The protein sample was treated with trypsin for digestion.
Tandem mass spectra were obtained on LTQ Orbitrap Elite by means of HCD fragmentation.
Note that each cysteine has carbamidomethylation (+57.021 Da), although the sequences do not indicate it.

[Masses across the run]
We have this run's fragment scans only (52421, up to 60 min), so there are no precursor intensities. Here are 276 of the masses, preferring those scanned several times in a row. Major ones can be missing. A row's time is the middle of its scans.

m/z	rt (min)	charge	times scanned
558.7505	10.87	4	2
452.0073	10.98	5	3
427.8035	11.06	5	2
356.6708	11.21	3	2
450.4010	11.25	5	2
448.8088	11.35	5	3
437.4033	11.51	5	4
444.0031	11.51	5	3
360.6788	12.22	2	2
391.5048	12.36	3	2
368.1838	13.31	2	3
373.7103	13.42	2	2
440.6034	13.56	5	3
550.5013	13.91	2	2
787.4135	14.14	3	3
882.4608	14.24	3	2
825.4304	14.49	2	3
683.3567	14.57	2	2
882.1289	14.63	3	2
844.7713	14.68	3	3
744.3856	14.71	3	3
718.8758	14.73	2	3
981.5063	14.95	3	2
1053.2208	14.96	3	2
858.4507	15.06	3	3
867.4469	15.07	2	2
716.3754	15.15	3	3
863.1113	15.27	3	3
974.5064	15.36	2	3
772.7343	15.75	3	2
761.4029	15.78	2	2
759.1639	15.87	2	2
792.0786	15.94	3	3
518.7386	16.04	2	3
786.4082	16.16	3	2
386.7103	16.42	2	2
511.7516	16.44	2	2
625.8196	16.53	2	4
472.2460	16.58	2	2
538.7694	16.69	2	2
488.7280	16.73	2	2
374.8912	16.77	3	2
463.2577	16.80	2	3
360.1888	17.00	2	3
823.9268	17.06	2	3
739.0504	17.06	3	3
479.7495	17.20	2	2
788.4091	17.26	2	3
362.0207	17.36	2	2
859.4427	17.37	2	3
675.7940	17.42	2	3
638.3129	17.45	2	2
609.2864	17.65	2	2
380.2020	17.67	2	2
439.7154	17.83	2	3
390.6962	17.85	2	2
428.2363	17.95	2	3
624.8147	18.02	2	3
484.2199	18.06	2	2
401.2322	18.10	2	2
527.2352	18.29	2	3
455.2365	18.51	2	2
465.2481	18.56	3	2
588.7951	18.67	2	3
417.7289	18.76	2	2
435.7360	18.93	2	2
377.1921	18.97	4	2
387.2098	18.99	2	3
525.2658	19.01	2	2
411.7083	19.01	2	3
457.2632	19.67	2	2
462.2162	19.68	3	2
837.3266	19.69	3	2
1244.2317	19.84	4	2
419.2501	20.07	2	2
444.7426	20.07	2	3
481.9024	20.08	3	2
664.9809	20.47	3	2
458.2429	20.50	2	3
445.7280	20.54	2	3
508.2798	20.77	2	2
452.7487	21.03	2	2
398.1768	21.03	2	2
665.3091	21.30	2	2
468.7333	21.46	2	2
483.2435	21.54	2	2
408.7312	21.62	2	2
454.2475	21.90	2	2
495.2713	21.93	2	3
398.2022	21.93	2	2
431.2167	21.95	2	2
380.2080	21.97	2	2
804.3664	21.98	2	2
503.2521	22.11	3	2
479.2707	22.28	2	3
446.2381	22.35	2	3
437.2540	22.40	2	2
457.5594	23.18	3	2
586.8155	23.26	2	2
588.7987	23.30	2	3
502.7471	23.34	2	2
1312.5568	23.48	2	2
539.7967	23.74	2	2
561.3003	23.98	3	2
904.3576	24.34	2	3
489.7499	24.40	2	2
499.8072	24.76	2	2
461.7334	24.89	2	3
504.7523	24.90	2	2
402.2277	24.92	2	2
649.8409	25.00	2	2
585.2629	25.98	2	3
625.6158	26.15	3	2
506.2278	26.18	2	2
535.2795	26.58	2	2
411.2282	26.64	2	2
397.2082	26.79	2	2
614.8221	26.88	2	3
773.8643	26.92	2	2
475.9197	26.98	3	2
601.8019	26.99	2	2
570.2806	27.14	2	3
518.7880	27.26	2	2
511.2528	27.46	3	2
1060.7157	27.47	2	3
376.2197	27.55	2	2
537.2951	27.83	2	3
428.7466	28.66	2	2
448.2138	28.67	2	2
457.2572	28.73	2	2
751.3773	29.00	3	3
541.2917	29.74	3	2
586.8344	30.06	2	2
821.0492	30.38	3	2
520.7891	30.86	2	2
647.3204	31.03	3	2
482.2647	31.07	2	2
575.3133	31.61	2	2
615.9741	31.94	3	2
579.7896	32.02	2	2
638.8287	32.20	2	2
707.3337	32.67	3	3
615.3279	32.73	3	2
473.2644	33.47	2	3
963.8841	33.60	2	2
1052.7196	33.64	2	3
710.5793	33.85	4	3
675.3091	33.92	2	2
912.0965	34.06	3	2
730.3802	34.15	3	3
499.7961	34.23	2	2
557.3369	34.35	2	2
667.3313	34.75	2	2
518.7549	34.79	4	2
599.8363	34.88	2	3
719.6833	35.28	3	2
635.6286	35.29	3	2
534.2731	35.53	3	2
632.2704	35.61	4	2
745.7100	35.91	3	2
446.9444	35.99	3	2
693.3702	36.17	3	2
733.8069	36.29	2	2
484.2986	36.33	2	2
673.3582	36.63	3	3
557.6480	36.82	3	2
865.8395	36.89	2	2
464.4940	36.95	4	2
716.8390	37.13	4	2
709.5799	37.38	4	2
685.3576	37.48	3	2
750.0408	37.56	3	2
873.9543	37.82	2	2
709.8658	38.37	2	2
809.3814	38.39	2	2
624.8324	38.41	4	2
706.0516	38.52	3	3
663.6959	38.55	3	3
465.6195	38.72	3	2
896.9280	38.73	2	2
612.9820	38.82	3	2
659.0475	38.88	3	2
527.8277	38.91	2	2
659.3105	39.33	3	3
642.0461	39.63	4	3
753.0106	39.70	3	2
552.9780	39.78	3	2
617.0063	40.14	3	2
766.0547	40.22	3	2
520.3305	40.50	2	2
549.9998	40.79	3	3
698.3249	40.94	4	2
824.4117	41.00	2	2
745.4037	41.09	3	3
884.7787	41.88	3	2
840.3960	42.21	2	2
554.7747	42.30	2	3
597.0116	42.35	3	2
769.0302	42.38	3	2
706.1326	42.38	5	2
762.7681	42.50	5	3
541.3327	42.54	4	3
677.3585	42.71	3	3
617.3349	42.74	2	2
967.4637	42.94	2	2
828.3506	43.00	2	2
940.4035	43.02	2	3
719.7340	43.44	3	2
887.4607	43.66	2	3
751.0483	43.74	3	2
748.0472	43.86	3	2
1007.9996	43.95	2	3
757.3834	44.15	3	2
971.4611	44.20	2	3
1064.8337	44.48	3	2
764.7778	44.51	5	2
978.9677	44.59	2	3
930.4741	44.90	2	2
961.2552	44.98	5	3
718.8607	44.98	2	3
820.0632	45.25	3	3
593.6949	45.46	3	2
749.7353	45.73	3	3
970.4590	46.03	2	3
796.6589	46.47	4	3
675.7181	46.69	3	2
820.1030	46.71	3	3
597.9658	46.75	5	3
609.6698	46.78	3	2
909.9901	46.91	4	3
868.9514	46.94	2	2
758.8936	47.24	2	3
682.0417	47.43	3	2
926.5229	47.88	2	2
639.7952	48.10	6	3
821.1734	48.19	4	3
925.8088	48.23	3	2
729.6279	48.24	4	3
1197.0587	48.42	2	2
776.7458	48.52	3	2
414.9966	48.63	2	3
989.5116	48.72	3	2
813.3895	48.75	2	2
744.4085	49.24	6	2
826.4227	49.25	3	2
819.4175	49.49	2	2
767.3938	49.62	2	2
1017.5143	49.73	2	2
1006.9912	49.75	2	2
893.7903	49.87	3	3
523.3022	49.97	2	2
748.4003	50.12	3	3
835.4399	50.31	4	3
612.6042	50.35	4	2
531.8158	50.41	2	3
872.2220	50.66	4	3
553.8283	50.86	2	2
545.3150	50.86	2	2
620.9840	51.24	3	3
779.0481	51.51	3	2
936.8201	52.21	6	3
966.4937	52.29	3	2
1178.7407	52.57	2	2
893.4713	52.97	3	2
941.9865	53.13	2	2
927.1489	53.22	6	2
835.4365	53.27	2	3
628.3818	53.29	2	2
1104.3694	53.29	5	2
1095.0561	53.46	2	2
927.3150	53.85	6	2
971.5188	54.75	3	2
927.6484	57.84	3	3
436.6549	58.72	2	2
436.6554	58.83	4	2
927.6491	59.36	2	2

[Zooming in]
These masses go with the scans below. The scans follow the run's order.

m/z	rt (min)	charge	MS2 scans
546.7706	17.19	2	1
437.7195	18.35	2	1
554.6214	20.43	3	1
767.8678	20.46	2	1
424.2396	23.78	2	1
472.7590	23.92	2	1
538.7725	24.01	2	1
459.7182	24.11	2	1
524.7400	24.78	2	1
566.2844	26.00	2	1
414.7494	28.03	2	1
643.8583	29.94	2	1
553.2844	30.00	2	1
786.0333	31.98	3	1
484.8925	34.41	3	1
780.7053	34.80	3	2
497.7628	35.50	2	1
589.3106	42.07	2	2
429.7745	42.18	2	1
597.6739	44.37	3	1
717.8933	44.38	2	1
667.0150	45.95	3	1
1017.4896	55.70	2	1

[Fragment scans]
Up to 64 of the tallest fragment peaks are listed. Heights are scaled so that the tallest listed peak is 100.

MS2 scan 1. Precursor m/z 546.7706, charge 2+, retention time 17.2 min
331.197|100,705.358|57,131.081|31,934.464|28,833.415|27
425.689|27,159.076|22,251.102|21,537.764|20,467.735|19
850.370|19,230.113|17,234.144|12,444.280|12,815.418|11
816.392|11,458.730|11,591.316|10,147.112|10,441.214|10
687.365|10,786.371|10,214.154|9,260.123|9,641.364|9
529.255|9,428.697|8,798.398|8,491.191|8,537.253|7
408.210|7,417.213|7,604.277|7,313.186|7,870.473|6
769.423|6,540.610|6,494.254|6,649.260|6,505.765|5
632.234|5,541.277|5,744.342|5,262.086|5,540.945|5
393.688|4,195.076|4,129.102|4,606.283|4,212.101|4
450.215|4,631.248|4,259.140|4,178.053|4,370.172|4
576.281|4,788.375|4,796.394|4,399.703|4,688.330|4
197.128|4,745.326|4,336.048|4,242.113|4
Sequence: SATQNM[+15.9949]IPSK 99%
Peaks accounted for: 129.10 y(1)-18, 131.08 a(2), 147.11 y(1), 159.08 b(2), 212.10 internal TQ-18, 230.11 internal TQ, 234.14 y(2), 242.11 b(3)-18, 260.12 b(3), 262.09 internal NM[+15.9949], 313.19 y(3)-18, 331.20 y(3), 370.17 b(4)-18, 408.21 y(7)-18^2, 417.21 y(7)^2, 444.28 y(4), 458.73 y(8)-18^2, 467.74 y(8)^2, 491.19 internal TQNM[+15.9949], 494.25 y(9)-18^2, 537.76 precursor-18^2, 591.32 y(5), 631.25 b(6)-18, 632.23 b(6)-17, 641.36 y(6)-64, 649.26 b(6), 688.33 y(6)-17, 705.36 y(6), 769.42 y(7)-64, 816.39 y(7)-17, 833.42 y(7), 934.46 y(8)

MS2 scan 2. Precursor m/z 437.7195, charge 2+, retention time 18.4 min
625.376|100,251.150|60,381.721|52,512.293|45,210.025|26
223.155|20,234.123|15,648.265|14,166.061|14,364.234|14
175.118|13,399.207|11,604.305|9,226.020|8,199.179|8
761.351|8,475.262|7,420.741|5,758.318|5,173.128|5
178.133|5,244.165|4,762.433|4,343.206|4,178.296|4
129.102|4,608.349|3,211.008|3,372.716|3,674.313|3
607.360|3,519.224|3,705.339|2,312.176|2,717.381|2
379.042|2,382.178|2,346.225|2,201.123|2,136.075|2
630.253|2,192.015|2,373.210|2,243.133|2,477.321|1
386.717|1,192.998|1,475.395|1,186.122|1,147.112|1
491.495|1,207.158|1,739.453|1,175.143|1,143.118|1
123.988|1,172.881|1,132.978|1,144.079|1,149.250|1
Sequence: IIEDCPK 90%
Peaks accounted for: 129.10 y(1)-18, 147.11 y(1), 199.18 a(2), 244.17 y(2), 519.22 y(4), 630.25 y(5)-18, 648.27 y(5), 761.35 y(6)

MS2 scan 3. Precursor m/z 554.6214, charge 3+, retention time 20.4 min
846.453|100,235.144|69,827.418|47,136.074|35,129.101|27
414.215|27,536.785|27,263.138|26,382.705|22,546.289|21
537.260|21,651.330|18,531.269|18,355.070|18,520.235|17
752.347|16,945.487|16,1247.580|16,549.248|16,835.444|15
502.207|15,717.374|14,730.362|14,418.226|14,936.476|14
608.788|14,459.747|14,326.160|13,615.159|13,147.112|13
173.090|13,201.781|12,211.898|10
Sequence: KQQEHLAPAGAPMQR 90%
Peaks accounted for: 326.16 b(5)^2, 382.71 b(6)^2, 414.22 y(8)^2, 418.23 b(7)^2, 531.27 y(4), 651.33 b(5), 730.36 y(7), 827.42 y(8), 835.44 b(7)

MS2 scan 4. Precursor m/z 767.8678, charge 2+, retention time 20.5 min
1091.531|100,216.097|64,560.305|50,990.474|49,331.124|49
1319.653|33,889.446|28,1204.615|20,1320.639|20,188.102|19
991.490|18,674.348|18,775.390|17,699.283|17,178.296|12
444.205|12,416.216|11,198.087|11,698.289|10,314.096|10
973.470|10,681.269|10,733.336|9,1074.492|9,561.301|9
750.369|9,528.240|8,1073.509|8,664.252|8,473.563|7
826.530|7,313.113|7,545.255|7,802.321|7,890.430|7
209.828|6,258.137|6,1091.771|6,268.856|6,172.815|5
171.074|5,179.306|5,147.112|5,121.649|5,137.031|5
Sequence: NTDITTNTNPSTQK 99%
Peaks accounted for: 147.11 y(1), 188.10 a(2), 198.09 b(2)-18, 216.10 b(2), 313.11 b(3)-18, 314.10 b(3)-17, 331.12 b(3), 416.22 a(4), 444.21 b(4), 545.26 b(5), 560.31 y(5), 674.35 y(6), 775.39 y(7), 889.45 y(8), 973.47 y(9)-17, 990.47 y(9), 1073.51 y(10)-18, 1074.49 y(10)-17, 1091.53 y(10), 1204.62 y(11), 1319.65 y(12)

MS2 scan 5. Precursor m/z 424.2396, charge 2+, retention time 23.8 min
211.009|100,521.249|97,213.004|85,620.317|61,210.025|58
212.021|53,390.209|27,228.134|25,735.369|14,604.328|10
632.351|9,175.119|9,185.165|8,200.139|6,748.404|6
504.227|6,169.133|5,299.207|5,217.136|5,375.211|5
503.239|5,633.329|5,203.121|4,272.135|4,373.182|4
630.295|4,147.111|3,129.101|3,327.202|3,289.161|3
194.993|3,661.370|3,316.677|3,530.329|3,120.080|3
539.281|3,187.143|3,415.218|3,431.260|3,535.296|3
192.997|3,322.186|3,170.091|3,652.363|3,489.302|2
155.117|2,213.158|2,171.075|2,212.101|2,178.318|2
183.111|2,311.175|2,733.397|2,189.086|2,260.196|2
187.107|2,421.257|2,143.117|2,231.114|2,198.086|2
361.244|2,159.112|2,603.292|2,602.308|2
Sequence: unidentified

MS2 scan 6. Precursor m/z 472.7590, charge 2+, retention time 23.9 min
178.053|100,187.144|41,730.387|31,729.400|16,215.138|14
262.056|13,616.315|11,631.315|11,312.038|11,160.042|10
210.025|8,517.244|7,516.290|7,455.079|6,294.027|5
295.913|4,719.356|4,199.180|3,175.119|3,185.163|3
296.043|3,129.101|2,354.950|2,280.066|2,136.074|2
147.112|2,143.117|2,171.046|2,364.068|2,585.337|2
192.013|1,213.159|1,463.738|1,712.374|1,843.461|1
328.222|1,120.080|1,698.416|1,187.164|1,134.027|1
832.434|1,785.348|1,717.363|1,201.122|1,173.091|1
Sequence: TLVDNVQR 98%
Peaks accounted for: 175.12 y(1), 187.14 a(2), 215.14 b(2), 516.29 y(4), 631.32 y(5), 712.37 y(6)-18, 730.39 y(6), 843.46 y(7)

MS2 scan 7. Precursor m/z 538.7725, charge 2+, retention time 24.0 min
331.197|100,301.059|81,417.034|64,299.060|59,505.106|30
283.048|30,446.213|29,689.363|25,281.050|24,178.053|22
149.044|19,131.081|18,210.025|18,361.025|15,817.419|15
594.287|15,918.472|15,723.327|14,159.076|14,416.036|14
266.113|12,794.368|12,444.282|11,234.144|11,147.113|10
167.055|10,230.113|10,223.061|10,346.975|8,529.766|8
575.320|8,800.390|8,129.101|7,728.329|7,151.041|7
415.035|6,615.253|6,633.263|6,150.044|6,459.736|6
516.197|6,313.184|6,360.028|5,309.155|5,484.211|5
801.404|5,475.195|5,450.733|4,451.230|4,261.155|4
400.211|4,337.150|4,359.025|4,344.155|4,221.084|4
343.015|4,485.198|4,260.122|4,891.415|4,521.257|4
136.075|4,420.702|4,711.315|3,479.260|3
Against scan 1, this peptide measures about 16.00 Da lighter. Shared peaks include that scan's b(2), b(3), y(1), y(2), y(3) and y(4). Moved by the same mass: that scan's b(6) to 633.26, y(5) to 575.32, y(6) to 689.36, y(7) to 817.42, y(8) to 918.47.
Sequence: SATQNMIPSK 99%
Peaks accounted for: 129.10 y(1)-18, 131.08 a(2), 147.11 y(1), 159.08 b(2), 234.14 y(2), 260.12 b(3), 313.18 y(3)-18, 331.20 y(3), 344.16 internal TQN, 400.21 y(7)-18^2, 444.28 y(4), 450.73 y(8)-18^2, 451.23 y(8)-17^2, 459.74 y(8)^2, 475.20 internal TQNM, 484.21 b(5)-18, 485.20 b(5)-17, 529.77 precursor-18^2, 575.32 y(5), 615.25 b(6)-18, 633.26 b(6), 689.36 y(6), 728.33 b(7)-18, 800.39 y(7)-17, 817.42 y(7), 918.47 y(8)
Another precursor seems to contribute: EGPAEDFANK (2+, m/z 539.25): 261.16 y(2), 479.26 y(4), 594.29 y(5), 723.33 y(6), 794.37 y(7), 891.42 y(8)

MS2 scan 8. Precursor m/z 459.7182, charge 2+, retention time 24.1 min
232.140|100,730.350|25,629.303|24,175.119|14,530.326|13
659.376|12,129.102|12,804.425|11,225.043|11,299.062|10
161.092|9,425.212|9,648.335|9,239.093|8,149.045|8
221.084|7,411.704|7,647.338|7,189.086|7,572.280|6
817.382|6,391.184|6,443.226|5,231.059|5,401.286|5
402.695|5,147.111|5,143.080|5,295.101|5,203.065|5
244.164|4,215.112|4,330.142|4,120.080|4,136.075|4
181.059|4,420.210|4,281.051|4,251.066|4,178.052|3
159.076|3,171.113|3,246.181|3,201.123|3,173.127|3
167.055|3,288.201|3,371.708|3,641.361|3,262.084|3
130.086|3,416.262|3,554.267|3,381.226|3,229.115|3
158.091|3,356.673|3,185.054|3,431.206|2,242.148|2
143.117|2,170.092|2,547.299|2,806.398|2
Sequence: TSTGFSYR 99%
Peaks accounted for: 120.08 imm(F), 136.08 imm(Y), 158.09 y(1)-17, 161.09 a(2), 175.12 y(1), 189.09 b(2), 356.67 y(6)-18^2, 425.21 y(3), 554.27 y(4)-18, 572.28 y(4), 629.30 y(5), 730.35 y(6), 817.38 y(7)

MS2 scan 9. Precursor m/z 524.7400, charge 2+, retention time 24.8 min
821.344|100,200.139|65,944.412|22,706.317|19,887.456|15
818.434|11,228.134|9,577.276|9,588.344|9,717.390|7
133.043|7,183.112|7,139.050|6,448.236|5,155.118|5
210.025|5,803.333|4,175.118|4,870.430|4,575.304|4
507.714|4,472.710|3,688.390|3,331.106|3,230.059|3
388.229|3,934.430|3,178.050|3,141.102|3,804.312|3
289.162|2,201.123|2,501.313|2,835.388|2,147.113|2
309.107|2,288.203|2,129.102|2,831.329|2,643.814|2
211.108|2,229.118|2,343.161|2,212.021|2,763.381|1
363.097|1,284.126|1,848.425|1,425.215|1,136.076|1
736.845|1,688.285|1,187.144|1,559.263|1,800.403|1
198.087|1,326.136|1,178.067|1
Sequence: NIDEECLR 99%
Peaks accounted for: 133.04 imm(C(cam)), 175.12 y(1), 200.14 a(2), 201.12 internal ID-28, 211.11 b(2)-17, 228.13 b(2), 229.12 internal ID, 288.20 y(2), 326.14 b(3)-17, 343.16 b(3), 448.24 y(3), 559.26 y(4)-18, 577.28 y(4), 706.32 y(5), 803.33 y(6)-18, 804.31 y(6)-17, 821.34 y(6), 934.43 y(7)

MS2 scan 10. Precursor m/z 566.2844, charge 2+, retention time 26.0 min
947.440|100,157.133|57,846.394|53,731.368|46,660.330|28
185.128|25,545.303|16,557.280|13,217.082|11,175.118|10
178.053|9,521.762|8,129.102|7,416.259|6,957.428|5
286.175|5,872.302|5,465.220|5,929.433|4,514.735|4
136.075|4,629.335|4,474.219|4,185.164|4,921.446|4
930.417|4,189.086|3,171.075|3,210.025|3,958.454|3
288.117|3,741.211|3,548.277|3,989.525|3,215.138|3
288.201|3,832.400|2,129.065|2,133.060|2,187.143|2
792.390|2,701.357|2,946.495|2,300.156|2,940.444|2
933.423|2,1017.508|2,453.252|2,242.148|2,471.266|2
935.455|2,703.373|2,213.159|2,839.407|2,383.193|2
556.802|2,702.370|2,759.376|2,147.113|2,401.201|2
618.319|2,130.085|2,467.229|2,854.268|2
Sequence: ALTDADEQIR 99%
Peaks accounted for: 157.13 a(2), 175.12 y(1), 185.13 b(2), 187.14 internal LT-28, 189.09 internal TD-28, 215.14 internal LT, 217.08 internal TD, 242.15 internal QI, 286.18 b(3), 288.12 internal TDA, 288.20 y(2), 383.19 b(4)-18, 401.20 b(4), 416.26 y(3), 465.22 y(8)-18^2, 474.22 y(8)^2, 521.76 y(9)-18^2, 545.30 y(4), 557.28 precursor-18^2, 660.33 y(5), 731.37 y(6), 846.39 y(7), 929.43 y(8)-18, 930.42 y(8)-17, 947.44 y(8)

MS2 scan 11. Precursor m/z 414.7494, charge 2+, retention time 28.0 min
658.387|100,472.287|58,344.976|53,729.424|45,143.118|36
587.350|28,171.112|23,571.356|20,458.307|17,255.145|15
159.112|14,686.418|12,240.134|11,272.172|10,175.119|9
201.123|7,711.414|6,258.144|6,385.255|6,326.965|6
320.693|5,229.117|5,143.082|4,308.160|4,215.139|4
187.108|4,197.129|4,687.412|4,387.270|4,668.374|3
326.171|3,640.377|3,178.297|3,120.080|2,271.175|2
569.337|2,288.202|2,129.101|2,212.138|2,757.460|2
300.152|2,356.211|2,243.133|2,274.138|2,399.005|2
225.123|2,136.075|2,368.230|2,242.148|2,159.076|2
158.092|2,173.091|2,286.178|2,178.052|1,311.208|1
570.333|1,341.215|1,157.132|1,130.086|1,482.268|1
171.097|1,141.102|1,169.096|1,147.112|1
Sequence: AAVEAVLR 98%
Peaks accounted for: 143.08 b(2), 158.09 y(1)-17, 175.12 y(1), 242.15 b(3), 271.18 y(2)-17, 288.20 y(2), 387.27 y(3), 458.31 y(4), 569.34 y(5)-18, 587.35 y(5), 686.42 y(6), 757.46 y(7)

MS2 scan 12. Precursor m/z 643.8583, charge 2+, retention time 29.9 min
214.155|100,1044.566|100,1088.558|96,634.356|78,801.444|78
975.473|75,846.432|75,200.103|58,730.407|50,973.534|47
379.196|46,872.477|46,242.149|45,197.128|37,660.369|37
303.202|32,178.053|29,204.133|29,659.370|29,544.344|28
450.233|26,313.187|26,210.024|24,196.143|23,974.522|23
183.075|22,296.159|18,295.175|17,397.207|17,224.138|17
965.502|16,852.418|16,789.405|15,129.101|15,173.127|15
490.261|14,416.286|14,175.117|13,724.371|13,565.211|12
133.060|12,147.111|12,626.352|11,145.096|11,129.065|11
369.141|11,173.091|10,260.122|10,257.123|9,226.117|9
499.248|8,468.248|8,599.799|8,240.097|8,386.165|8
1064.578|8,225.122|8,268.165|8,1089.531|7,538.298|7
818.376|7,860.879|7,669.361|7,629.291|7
Sequence: QIATAAADGAIVGK selected as M+1 99%
Peaks accounted for: 129.07 internal GA, 129.10 y(1)-18, 145.10 internal AT-28, 147.11 y(1), 173.09 internal AT, 204.13 y(2), 214.16 a(2), 224.14 b(2)-18, 225.12 b(2)-17, 242.15 b(2), 295.18 b(3)-18, 296.16 b(3)-17, 303.20 y(3), 313.19 b(3), 397.21 b(4)-17, 416.29 y(4), 468.25 b(5)-17, 538.30 b(6)-18, 544.34 y(6), 634.36 precursor-18^2, 659.37 y(7), 660.37 y(7)+i, 730.41 y(8), 801.44 y(9), 852.42 b(10)-18, 872.48 y(10), 965.50 b(11)-18, 973.53 y(11), 1044.57 y(12), 1064.58 b(12)-18

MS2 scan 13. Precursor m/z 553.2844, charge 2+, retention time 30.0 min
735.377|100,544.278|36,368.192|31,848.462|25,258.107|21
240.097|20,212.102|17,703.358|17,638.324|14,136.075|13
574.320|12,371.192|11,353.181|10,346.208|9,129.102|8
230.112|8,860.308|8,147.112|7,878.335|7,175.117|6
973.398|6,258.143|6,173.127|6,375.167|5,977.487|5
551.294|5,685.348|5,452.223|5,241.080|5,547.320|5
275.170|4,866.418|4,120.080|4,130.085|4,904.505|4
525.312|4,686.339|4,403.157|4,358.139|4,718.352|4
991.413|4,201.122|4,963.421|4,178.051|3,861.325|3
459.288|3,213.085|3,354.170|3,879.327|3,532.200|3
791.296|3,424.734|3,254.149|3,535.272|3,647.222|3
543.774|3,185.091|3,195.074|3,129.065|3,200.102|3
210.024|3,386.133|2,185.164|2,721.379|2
Sequence: QELPSVNYR 99%
Peaks accounted for: 136.08 imm(Y), 175.12 y(1), 185.09 internal PS, 230.11 a(2), 240.10 b(2)-18, 241.08 b(2)-17, 258.11 b(2), 353.18 b(3)-18, 354.17 b(3)-17, 368.19 y(6)^2, 371.19 b(3), 424.73 y(7)^2, 452.22 y(3), 544.28 precursor-18^2, 551.29 y(4), 638.32 y(5), 718.35 y(6)-17, 735.38 y(6), 848.46 y(7), 977.49 y(8)

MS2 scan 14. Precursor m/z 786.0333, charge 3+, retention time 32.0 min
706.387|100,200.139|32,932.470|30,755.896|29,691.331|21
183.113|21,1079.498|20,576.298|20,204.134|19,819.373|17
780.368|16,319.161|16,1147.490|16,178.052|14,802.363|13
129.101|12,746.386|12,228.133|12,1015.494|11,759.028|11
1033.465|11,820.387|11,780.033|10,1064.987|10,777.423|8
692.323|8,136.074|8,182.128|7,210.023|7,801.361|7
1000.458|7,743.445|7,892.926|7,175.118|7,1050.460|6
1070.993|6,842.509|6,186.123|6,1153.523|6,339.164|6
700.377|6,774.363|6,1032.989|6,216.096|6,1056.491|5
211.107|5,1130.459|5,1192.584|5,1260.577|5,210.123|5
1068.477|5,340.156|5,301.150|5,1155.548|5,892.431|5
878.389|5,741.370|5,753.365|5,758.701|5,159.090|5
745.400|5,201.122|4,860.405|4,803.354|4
Sequence: QVETDGKEYNIM[+15.9949]LQDGTVDGK 99%
Peaks accounted for: 129.10 y(1)-18, 136.07 imm(Y), 183.11 internal TV-18, 186.12 y(2)-18, 200.14 a(2), 201.12 internal TV, 204.13 y(2), 210.12 b(2)-18, 211.11 b(2)-17, 228.13 b(2), 301.15 y(3)-18, 319.16 y(3), 339.16 b(3)-18, 340.16 b(3)-17, 576.30 y(6), 691.33 y(7), 780.03 precursor-18^3, 780.37 precursor-17^3, 801.36 y(8)-18, 802.36 y(8)-17, 819.37 y(8), 892.43 y(16)^2, 892.93 y(16)^2+i, 932.47 y(9), 1000.46 y(18)^2, 1032.99 y(19)-64^2, 1033.47 b(9)-17, 1050.46 b(9), 1056.49 y(19)-17^2, 1064.99 y(19)^2, 1068.48 b(19)-17^2, 1079.50 y(10), 1147.49 b(10)-17, 1192.58 y(11), 1260.58 b(11)-17

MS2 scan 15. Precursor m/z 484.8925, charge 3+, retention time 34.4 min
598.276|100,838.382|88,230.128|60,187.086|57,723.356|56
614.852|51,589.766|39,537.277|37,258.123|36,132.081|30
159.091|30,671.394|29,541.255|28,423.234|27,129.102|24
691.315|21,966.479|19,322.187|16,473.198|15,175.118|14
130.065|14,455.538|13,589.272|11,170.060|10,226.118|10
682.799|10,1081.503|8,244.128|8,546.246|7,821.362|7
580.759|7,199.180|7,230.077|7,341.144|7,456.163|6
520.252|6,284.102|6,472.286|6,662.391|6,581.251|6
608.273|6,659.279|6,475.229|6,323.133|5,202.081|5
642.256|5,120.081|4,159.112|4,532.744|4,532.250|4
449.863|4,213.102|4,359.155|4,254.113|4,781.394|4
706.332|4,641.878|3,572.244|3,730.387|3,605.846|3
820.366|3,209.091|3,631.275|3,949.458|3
Sequence: AWNDKDWNTFR 99%
Peaks accounted for: 120.08 imm(F), 159.09 imm(W), 175.12 y(1), 202.08 internal ND-28, 230.08 internal ND, 230.13 a(2), 244.13 internal DK, 258.12 b(2), 322.19 y(2), 359.16 internal DKD, 423.23 y(3), 473.20 internal NDKD, 475.23 y(7)-17^2, 520.25 y(4)-17, 532.25 y(8)-18^2, 532.74 y(8)-17^2, 537.28 y(4), 541.26 y(8)^2, 589.27 y(9)-18^2, 589.77 y(9)-17^2, 598.28 y(9)^2, 682.80 y(10)-17^2, 691.32 y(10)^2, 706.33 y(5)-17, 723.36 y(5), 820.37 y(6)-18, 821.36 y(6)-17, 838.38 y(6), 949.46 y(7)-17, 966.48 y(7), 1081.50 y(8)

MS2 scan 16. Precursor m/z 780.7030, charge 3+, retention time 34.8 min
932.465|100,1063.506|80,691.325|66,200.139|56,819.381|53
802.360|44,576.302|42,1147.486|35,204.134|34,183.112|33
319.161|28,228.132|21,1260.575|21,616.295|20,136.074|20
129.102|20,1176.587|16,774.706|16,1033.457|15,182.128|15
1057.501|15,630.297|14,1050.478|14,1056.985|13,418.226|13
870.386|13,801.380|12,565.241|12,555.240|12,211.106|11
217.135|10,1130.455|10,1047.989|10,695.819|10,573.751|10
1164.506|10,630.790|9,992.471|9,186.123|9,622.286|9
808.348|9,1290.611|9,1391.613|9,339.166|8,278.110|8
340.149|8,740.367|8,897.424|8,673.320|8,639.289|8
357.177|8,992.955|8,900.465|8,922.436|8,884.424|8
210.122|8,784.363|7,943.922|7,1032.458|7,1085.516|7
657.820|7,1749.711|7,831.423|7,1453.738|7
Against scan 14, this peptide measures about 15.99 Da lighter. Recurring here: that scan's b(2), b(9), y(2), y(3), y(6), y(7), y(8) and y(9). Shifted by that mass, divided by the ion's charge: scan 14's y(10) to 1063.51, y(11) to 1176.59, y(16)^2 to 884.42, y(18)^2 to 992.47, y(19)^2 to 1056.99.
Sequence: QVETDGKEYNIMLQDGTVDGK 99%
Peaks accounted for: 129.10 y(1)-18, 136.07 imm(Y), 186.12 y(2)-18, 200.14 a(2), 204.13 y(2), 210.12 b(2)-18, 211.11 b(2)-17, 228.13 b(2), 278.11 internal YN, 319.16 y(3), 339.17 b(3)-18, 340.15 b(3)-17, 357.18 b(3), 418.23 y(4), 555.24 b(5)-18, 573.75 b(10)-18^2, 576.30 y(6), 630.30 b(11)-18^2, 630.79 b(11)-17^2, 673.32 y(7)-18, 691.33 y(7), 695.82 b(12)-18^2, 740.37 b(7)-18, 774.71 precursor-18^3, 801.38 y(8)-18, 802.36 y(8)-17, 819.38 y(8), 870.39 b(8)-17, 884.42 y(16)^2, 932.47 y(9), 992.47 y(18)^2, 1032.46 b(9)-18, 1033.46 b(9)-17, 1047.99 y(19)-18^2, 1050.48 b(9), 1056.99 y(19)^2, 1063.51 y(10), 1147.49 b(10)-17, 1164.51 b(10), 1176.59 y(11), 1260.58 b(11)-17, 1290.61 y(12), 1391.61 b(12)-17

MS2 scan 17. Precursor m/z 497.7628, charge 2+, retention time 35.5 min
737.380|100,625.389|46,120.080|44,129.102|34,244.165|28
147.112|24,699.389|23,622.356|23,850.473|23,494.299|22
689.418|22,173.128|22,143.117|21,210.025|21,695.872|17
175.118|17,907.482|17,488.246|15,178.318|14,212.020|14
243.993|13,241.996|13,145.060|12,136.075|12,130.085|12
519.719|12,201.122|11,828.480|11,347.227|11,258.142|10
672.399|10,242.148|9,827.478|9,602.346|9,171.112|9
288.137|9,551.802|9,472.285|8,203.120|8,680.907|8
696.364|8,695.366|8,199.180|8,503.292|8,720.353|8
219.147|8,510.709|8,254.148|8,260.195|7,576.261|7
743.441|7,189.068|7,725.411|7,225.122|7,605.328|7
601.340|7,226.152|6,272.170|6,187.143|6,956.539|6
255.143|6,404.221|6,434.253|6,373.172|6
Sequence: SGLDQFSIK 99%
Peaks accounted for: 120.08 imm(F), 129.10 y(1)-18, 130.09 y(1)-17, 145.06 b(2), 147.11 y(1), 258.14 b(3), 260.20 y(2), 347.23 y(3), 373.17 b(4), 494.30 y(4), 605.33 y(5)-17, 622.36 y(5), 720.35 y(6)-17, 737.38 y(6), 850.47 y(7), 907.48 y(8)

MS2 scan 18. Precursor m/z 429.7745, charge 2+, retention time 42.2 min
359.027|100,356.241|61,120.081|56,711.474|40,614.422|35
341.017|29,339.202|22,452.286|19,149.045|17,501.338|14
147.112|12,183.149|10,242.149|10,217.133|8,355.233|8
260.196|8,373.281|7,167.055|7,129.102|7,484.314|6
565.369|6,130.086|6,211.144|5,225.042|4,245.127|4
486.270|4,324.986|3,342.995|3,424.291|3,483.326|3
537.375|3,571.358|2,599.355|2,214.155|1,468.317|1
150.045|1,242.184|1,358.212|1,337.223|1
Sequence: FPLQILK 99%
Peaks accounted for: 120.08 imm(F), 129.10 y(1)-18, 130.09 y(1)-17, 147.11 y(1), 183.15 internal PL-28, 211.14 internal PL, 214.16 internal LQ-28, 217.13 a(2), 242.15 internal LQ, 242.18 y(2)-18, 245.13 b(2), 260.20 y(2), 339.20 internal PLQ, 355.23 internal LQI, 356.24 y(6)^2, 358.21 b(3), 373.28 y(3), 452.29 internal PLQI, 468.32 internal LQIL, 483.33 y(4)-18, 484.31 y(4)-17, 486.27 b(4), 501.34 y(4), 565.37 internal PLQIL, 571.36 a(5), 599.36 b(5), 614.42 y(5), 711.47 y(6)

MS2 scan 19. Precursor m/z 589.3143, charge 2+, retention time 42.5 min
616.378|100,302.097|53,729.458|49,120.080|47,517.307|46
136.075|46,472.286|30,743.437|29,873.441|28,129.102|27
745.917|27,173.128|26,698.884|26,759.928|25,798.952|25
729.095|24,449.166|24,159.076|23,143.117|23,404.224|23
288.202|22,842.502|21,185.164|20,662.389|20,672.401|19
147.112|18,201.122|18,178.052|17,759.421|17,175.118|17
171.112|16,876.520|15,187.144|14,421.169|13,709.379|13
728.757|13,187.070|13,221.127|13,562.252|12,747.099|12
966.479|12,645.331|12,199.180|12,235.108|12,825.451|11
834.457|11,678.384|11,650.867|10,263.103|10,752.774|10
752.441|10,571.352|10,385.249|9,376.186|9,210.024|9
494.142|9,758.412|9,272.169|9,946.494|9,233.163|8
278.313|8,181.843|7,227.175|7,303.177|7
Sequence: DADFIVITAGR 99%
Peaks accounted for: 120.08 imm(F), 159.08 a(2), 175.12 y(1), 187.07 b(2), 302.10 b(3), 303.18 y(3), 376.19 internal DFI, 404.22 y(4), 421.17 a(4), 449.17 b(4), 517.31 y(5), 562.25 b(5), 616.38 y(6), 729.46 y(7), 876.52 y(8), 946.49 b(9)

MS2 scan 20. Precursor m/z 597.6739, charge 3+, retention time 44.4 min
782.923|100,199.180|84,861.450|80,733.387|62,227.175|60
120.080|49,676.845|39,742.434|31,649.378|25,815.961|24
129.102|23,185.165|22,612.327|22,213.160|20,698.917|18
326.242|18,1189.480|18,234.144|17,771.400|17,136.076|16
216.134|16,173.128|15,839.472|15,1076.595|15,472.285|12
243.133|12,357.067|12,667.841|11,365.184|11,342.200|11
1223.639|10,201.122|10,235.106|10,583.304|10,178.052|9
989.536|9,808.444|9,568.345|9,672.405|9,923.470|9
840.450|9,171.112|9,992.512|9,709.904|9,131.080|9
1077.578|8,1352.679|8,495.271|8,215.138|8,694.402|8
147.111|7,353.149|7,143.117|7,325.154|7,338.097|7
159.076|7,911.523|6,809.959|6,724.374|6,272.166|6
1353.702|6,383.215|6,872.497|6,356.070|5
Sequence: LLVLEFSKPTNALMSK 99%
Peaks accounted for: 120.08 imm(F), 129.10 y(1)-18, 147.11 y(1), 185.17 internal LV-28, 199.18 a(2), 213.16 internal LV, 215.14 internal LE-28, 216.13 y(2)-18, 227.18 b(2), 234.14 y(2), 235.11 internal FS, 243.13 internal LE, 326.24 b(3), 342.20 internal VLE, 365.18 y(3), 495.27 y(9)^2, 612.33 y(11)^2, 667.84 y(12)-18^2, 676.85 y(12)^2, 724.37 y(13)-18^2, 733.39 y(13)^2, 782.92 y(14)^2, 839.47 y(15)^2, 861.45 y(8), 989.54 y(9), 1223.64 y(11), 1352.68 y(12)

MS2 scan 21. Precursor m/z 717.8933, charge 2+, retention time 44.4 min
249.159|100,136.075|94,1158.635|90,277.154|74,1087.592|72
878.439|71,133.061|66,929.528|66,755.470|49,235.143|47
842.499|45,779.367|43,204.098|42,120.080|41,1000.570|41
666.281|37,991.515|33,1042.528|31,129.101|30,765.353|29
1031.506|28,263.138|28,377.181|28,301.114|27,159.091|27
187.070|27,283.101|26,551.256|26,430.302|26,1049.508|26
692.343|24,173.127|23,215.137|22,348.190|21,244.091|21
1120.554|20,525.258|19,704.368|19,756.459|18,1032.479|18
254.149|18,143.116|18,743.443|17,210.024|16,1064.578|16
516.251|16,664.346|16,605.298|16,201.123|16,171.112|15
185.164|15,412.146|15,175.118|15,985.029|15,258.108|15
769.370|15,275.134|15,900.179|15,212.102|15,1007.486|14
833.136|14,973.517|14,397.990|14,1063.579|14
Sequence: LYASASSPLDGLIK 99%
Peaks accounted for: 129.10 y(1)-18, 136.08 imm(Y), 249.16 a(2), 277.15 b(2), 348.19 b(3), 430.30 y(4), 755.47 y(7), 842.50 y(8), 929.53 y(9), 1000.57 y(10), 1087.59 y(11), 1158.64 y(12)

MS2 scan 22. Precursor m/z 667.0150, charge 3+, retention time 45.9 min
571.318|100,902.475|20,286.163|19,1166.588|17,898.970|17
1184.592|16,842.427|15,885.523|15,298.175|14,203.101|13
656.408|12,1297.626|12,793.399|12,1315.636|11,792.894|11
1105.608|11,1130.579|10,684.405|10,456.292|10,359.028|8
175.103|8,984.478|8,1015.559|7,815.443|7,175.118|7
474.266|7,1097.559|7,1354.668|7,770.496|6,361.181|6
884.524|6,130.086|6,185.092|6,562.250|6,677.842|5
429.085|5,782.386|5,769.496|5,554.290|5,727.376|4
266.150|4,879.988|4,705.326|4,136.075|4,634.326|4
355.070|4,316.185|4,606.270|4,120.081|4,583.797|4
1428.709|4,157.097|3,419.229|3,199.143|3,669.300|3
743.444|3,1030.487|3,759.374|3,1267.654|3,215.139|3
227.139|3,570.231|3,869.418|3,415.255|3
Sequence: TTIVMVSHDISMIPLADR 99%
Peaks accounted for: 175.12 y(1), 185.09 b(2)-18, 203.10 b(2), 215.14 internal TI, 286.16 y(5)^2, 298.18 b(3)-18, 316.19 b(3), 361.18 y(3), 415.26 b(4), 474.27 y(4), 554.29 y(5)-17, 571.32 y(5), 583.80 b(11)-18^2, 634.33 y(11)^2, 677.84 y(12)^2, 684.41 y(6), 727.38 y(13)^2, 792.89 y(14)^2, 793.40 y(14)^2+i, 815.44 y(7), 842.43 y(15)^2, 898.97 y(16)^2, 902.48 y(8), 984.48 b(9), 1015.56 y(9), 1097.56 b(10), 1130.58 y(10), 1166.59 b(11)-18, 1184.59 b(11), 1267.65 y(11), 1297.63 b(12)-18, 1315.64 b(12), 1354.67 y(12), 1428.71 b(13)

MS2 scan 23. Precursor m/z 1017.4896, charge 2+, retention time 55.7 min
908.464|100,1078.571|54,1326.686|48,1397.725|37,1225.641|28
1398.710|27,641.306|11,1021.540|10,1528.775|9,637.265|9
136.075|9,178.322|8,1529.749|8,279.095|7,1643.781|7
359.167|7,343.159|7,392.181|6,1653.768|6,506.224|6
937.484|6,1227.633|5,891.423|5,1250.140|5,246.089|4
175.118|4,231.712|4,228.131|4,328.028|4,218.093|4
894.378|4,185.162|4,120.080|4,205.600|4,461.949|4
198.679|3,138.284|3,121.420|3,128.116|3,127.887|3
Sequence: YDLNMATFGIPGLSFMTR 99%
Peaks accounted for: 120.08 imm(F), 136.08 imm(Y), 175.12 y(1), 246.09 internal NM, 279.10 b(2), 343.16 internal DLN, 392.18 b(3), 506.22 b(4), 637.27 b(5), 641.31 y(5), 908.46 y(8), 1021.54 y(9), 1078.57 y(10), 1225.64 y(11), 1326.69 y(12), 1397.73 y(13), 1528.78 y(14)

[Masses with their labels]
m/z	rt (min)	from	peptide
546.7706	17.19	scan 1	SATQNM[+15.9949]IPSK
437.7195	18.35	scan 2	IIEDCPK
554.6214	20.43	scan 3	KQQEHLAPAGAPMQR
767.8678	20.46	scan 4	NTDITTNTNPSTQK
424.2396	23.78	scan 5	no label
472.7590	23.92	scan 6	TLVDNVQR
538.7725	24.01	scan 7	SATQNMIPSK
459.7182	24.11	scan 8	TSTGFSYR
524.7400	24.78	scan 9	NIDEECLR
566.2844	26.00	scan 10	ALTDADEQIR
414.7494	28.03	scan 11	AAVEAVLR
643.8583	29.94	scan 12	QIATAAADGAIVGK selected as M+1
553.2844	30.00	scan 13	QELPSVNYR
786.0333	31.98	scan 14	QVETDGKEYNIM[+15.9949]LQDGTVDGK
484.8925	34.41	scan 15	AWNDKDWNTFR
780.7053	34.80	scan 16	QVETDGKEYNIMLQDGTVDGK
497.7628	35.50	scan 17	SGLDQFSIK
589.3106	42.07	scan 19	DADFIVITAGR
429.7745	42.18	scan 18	FPLQILK
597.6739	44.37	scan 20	LLVLEFSKPTNALMSK
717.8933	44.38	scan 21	LYASASSPLDGLIK
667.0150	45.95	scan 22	TTIVMVSHDISMIPLADR
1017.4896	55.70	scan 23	YDLNMATFGIPGLSFMTR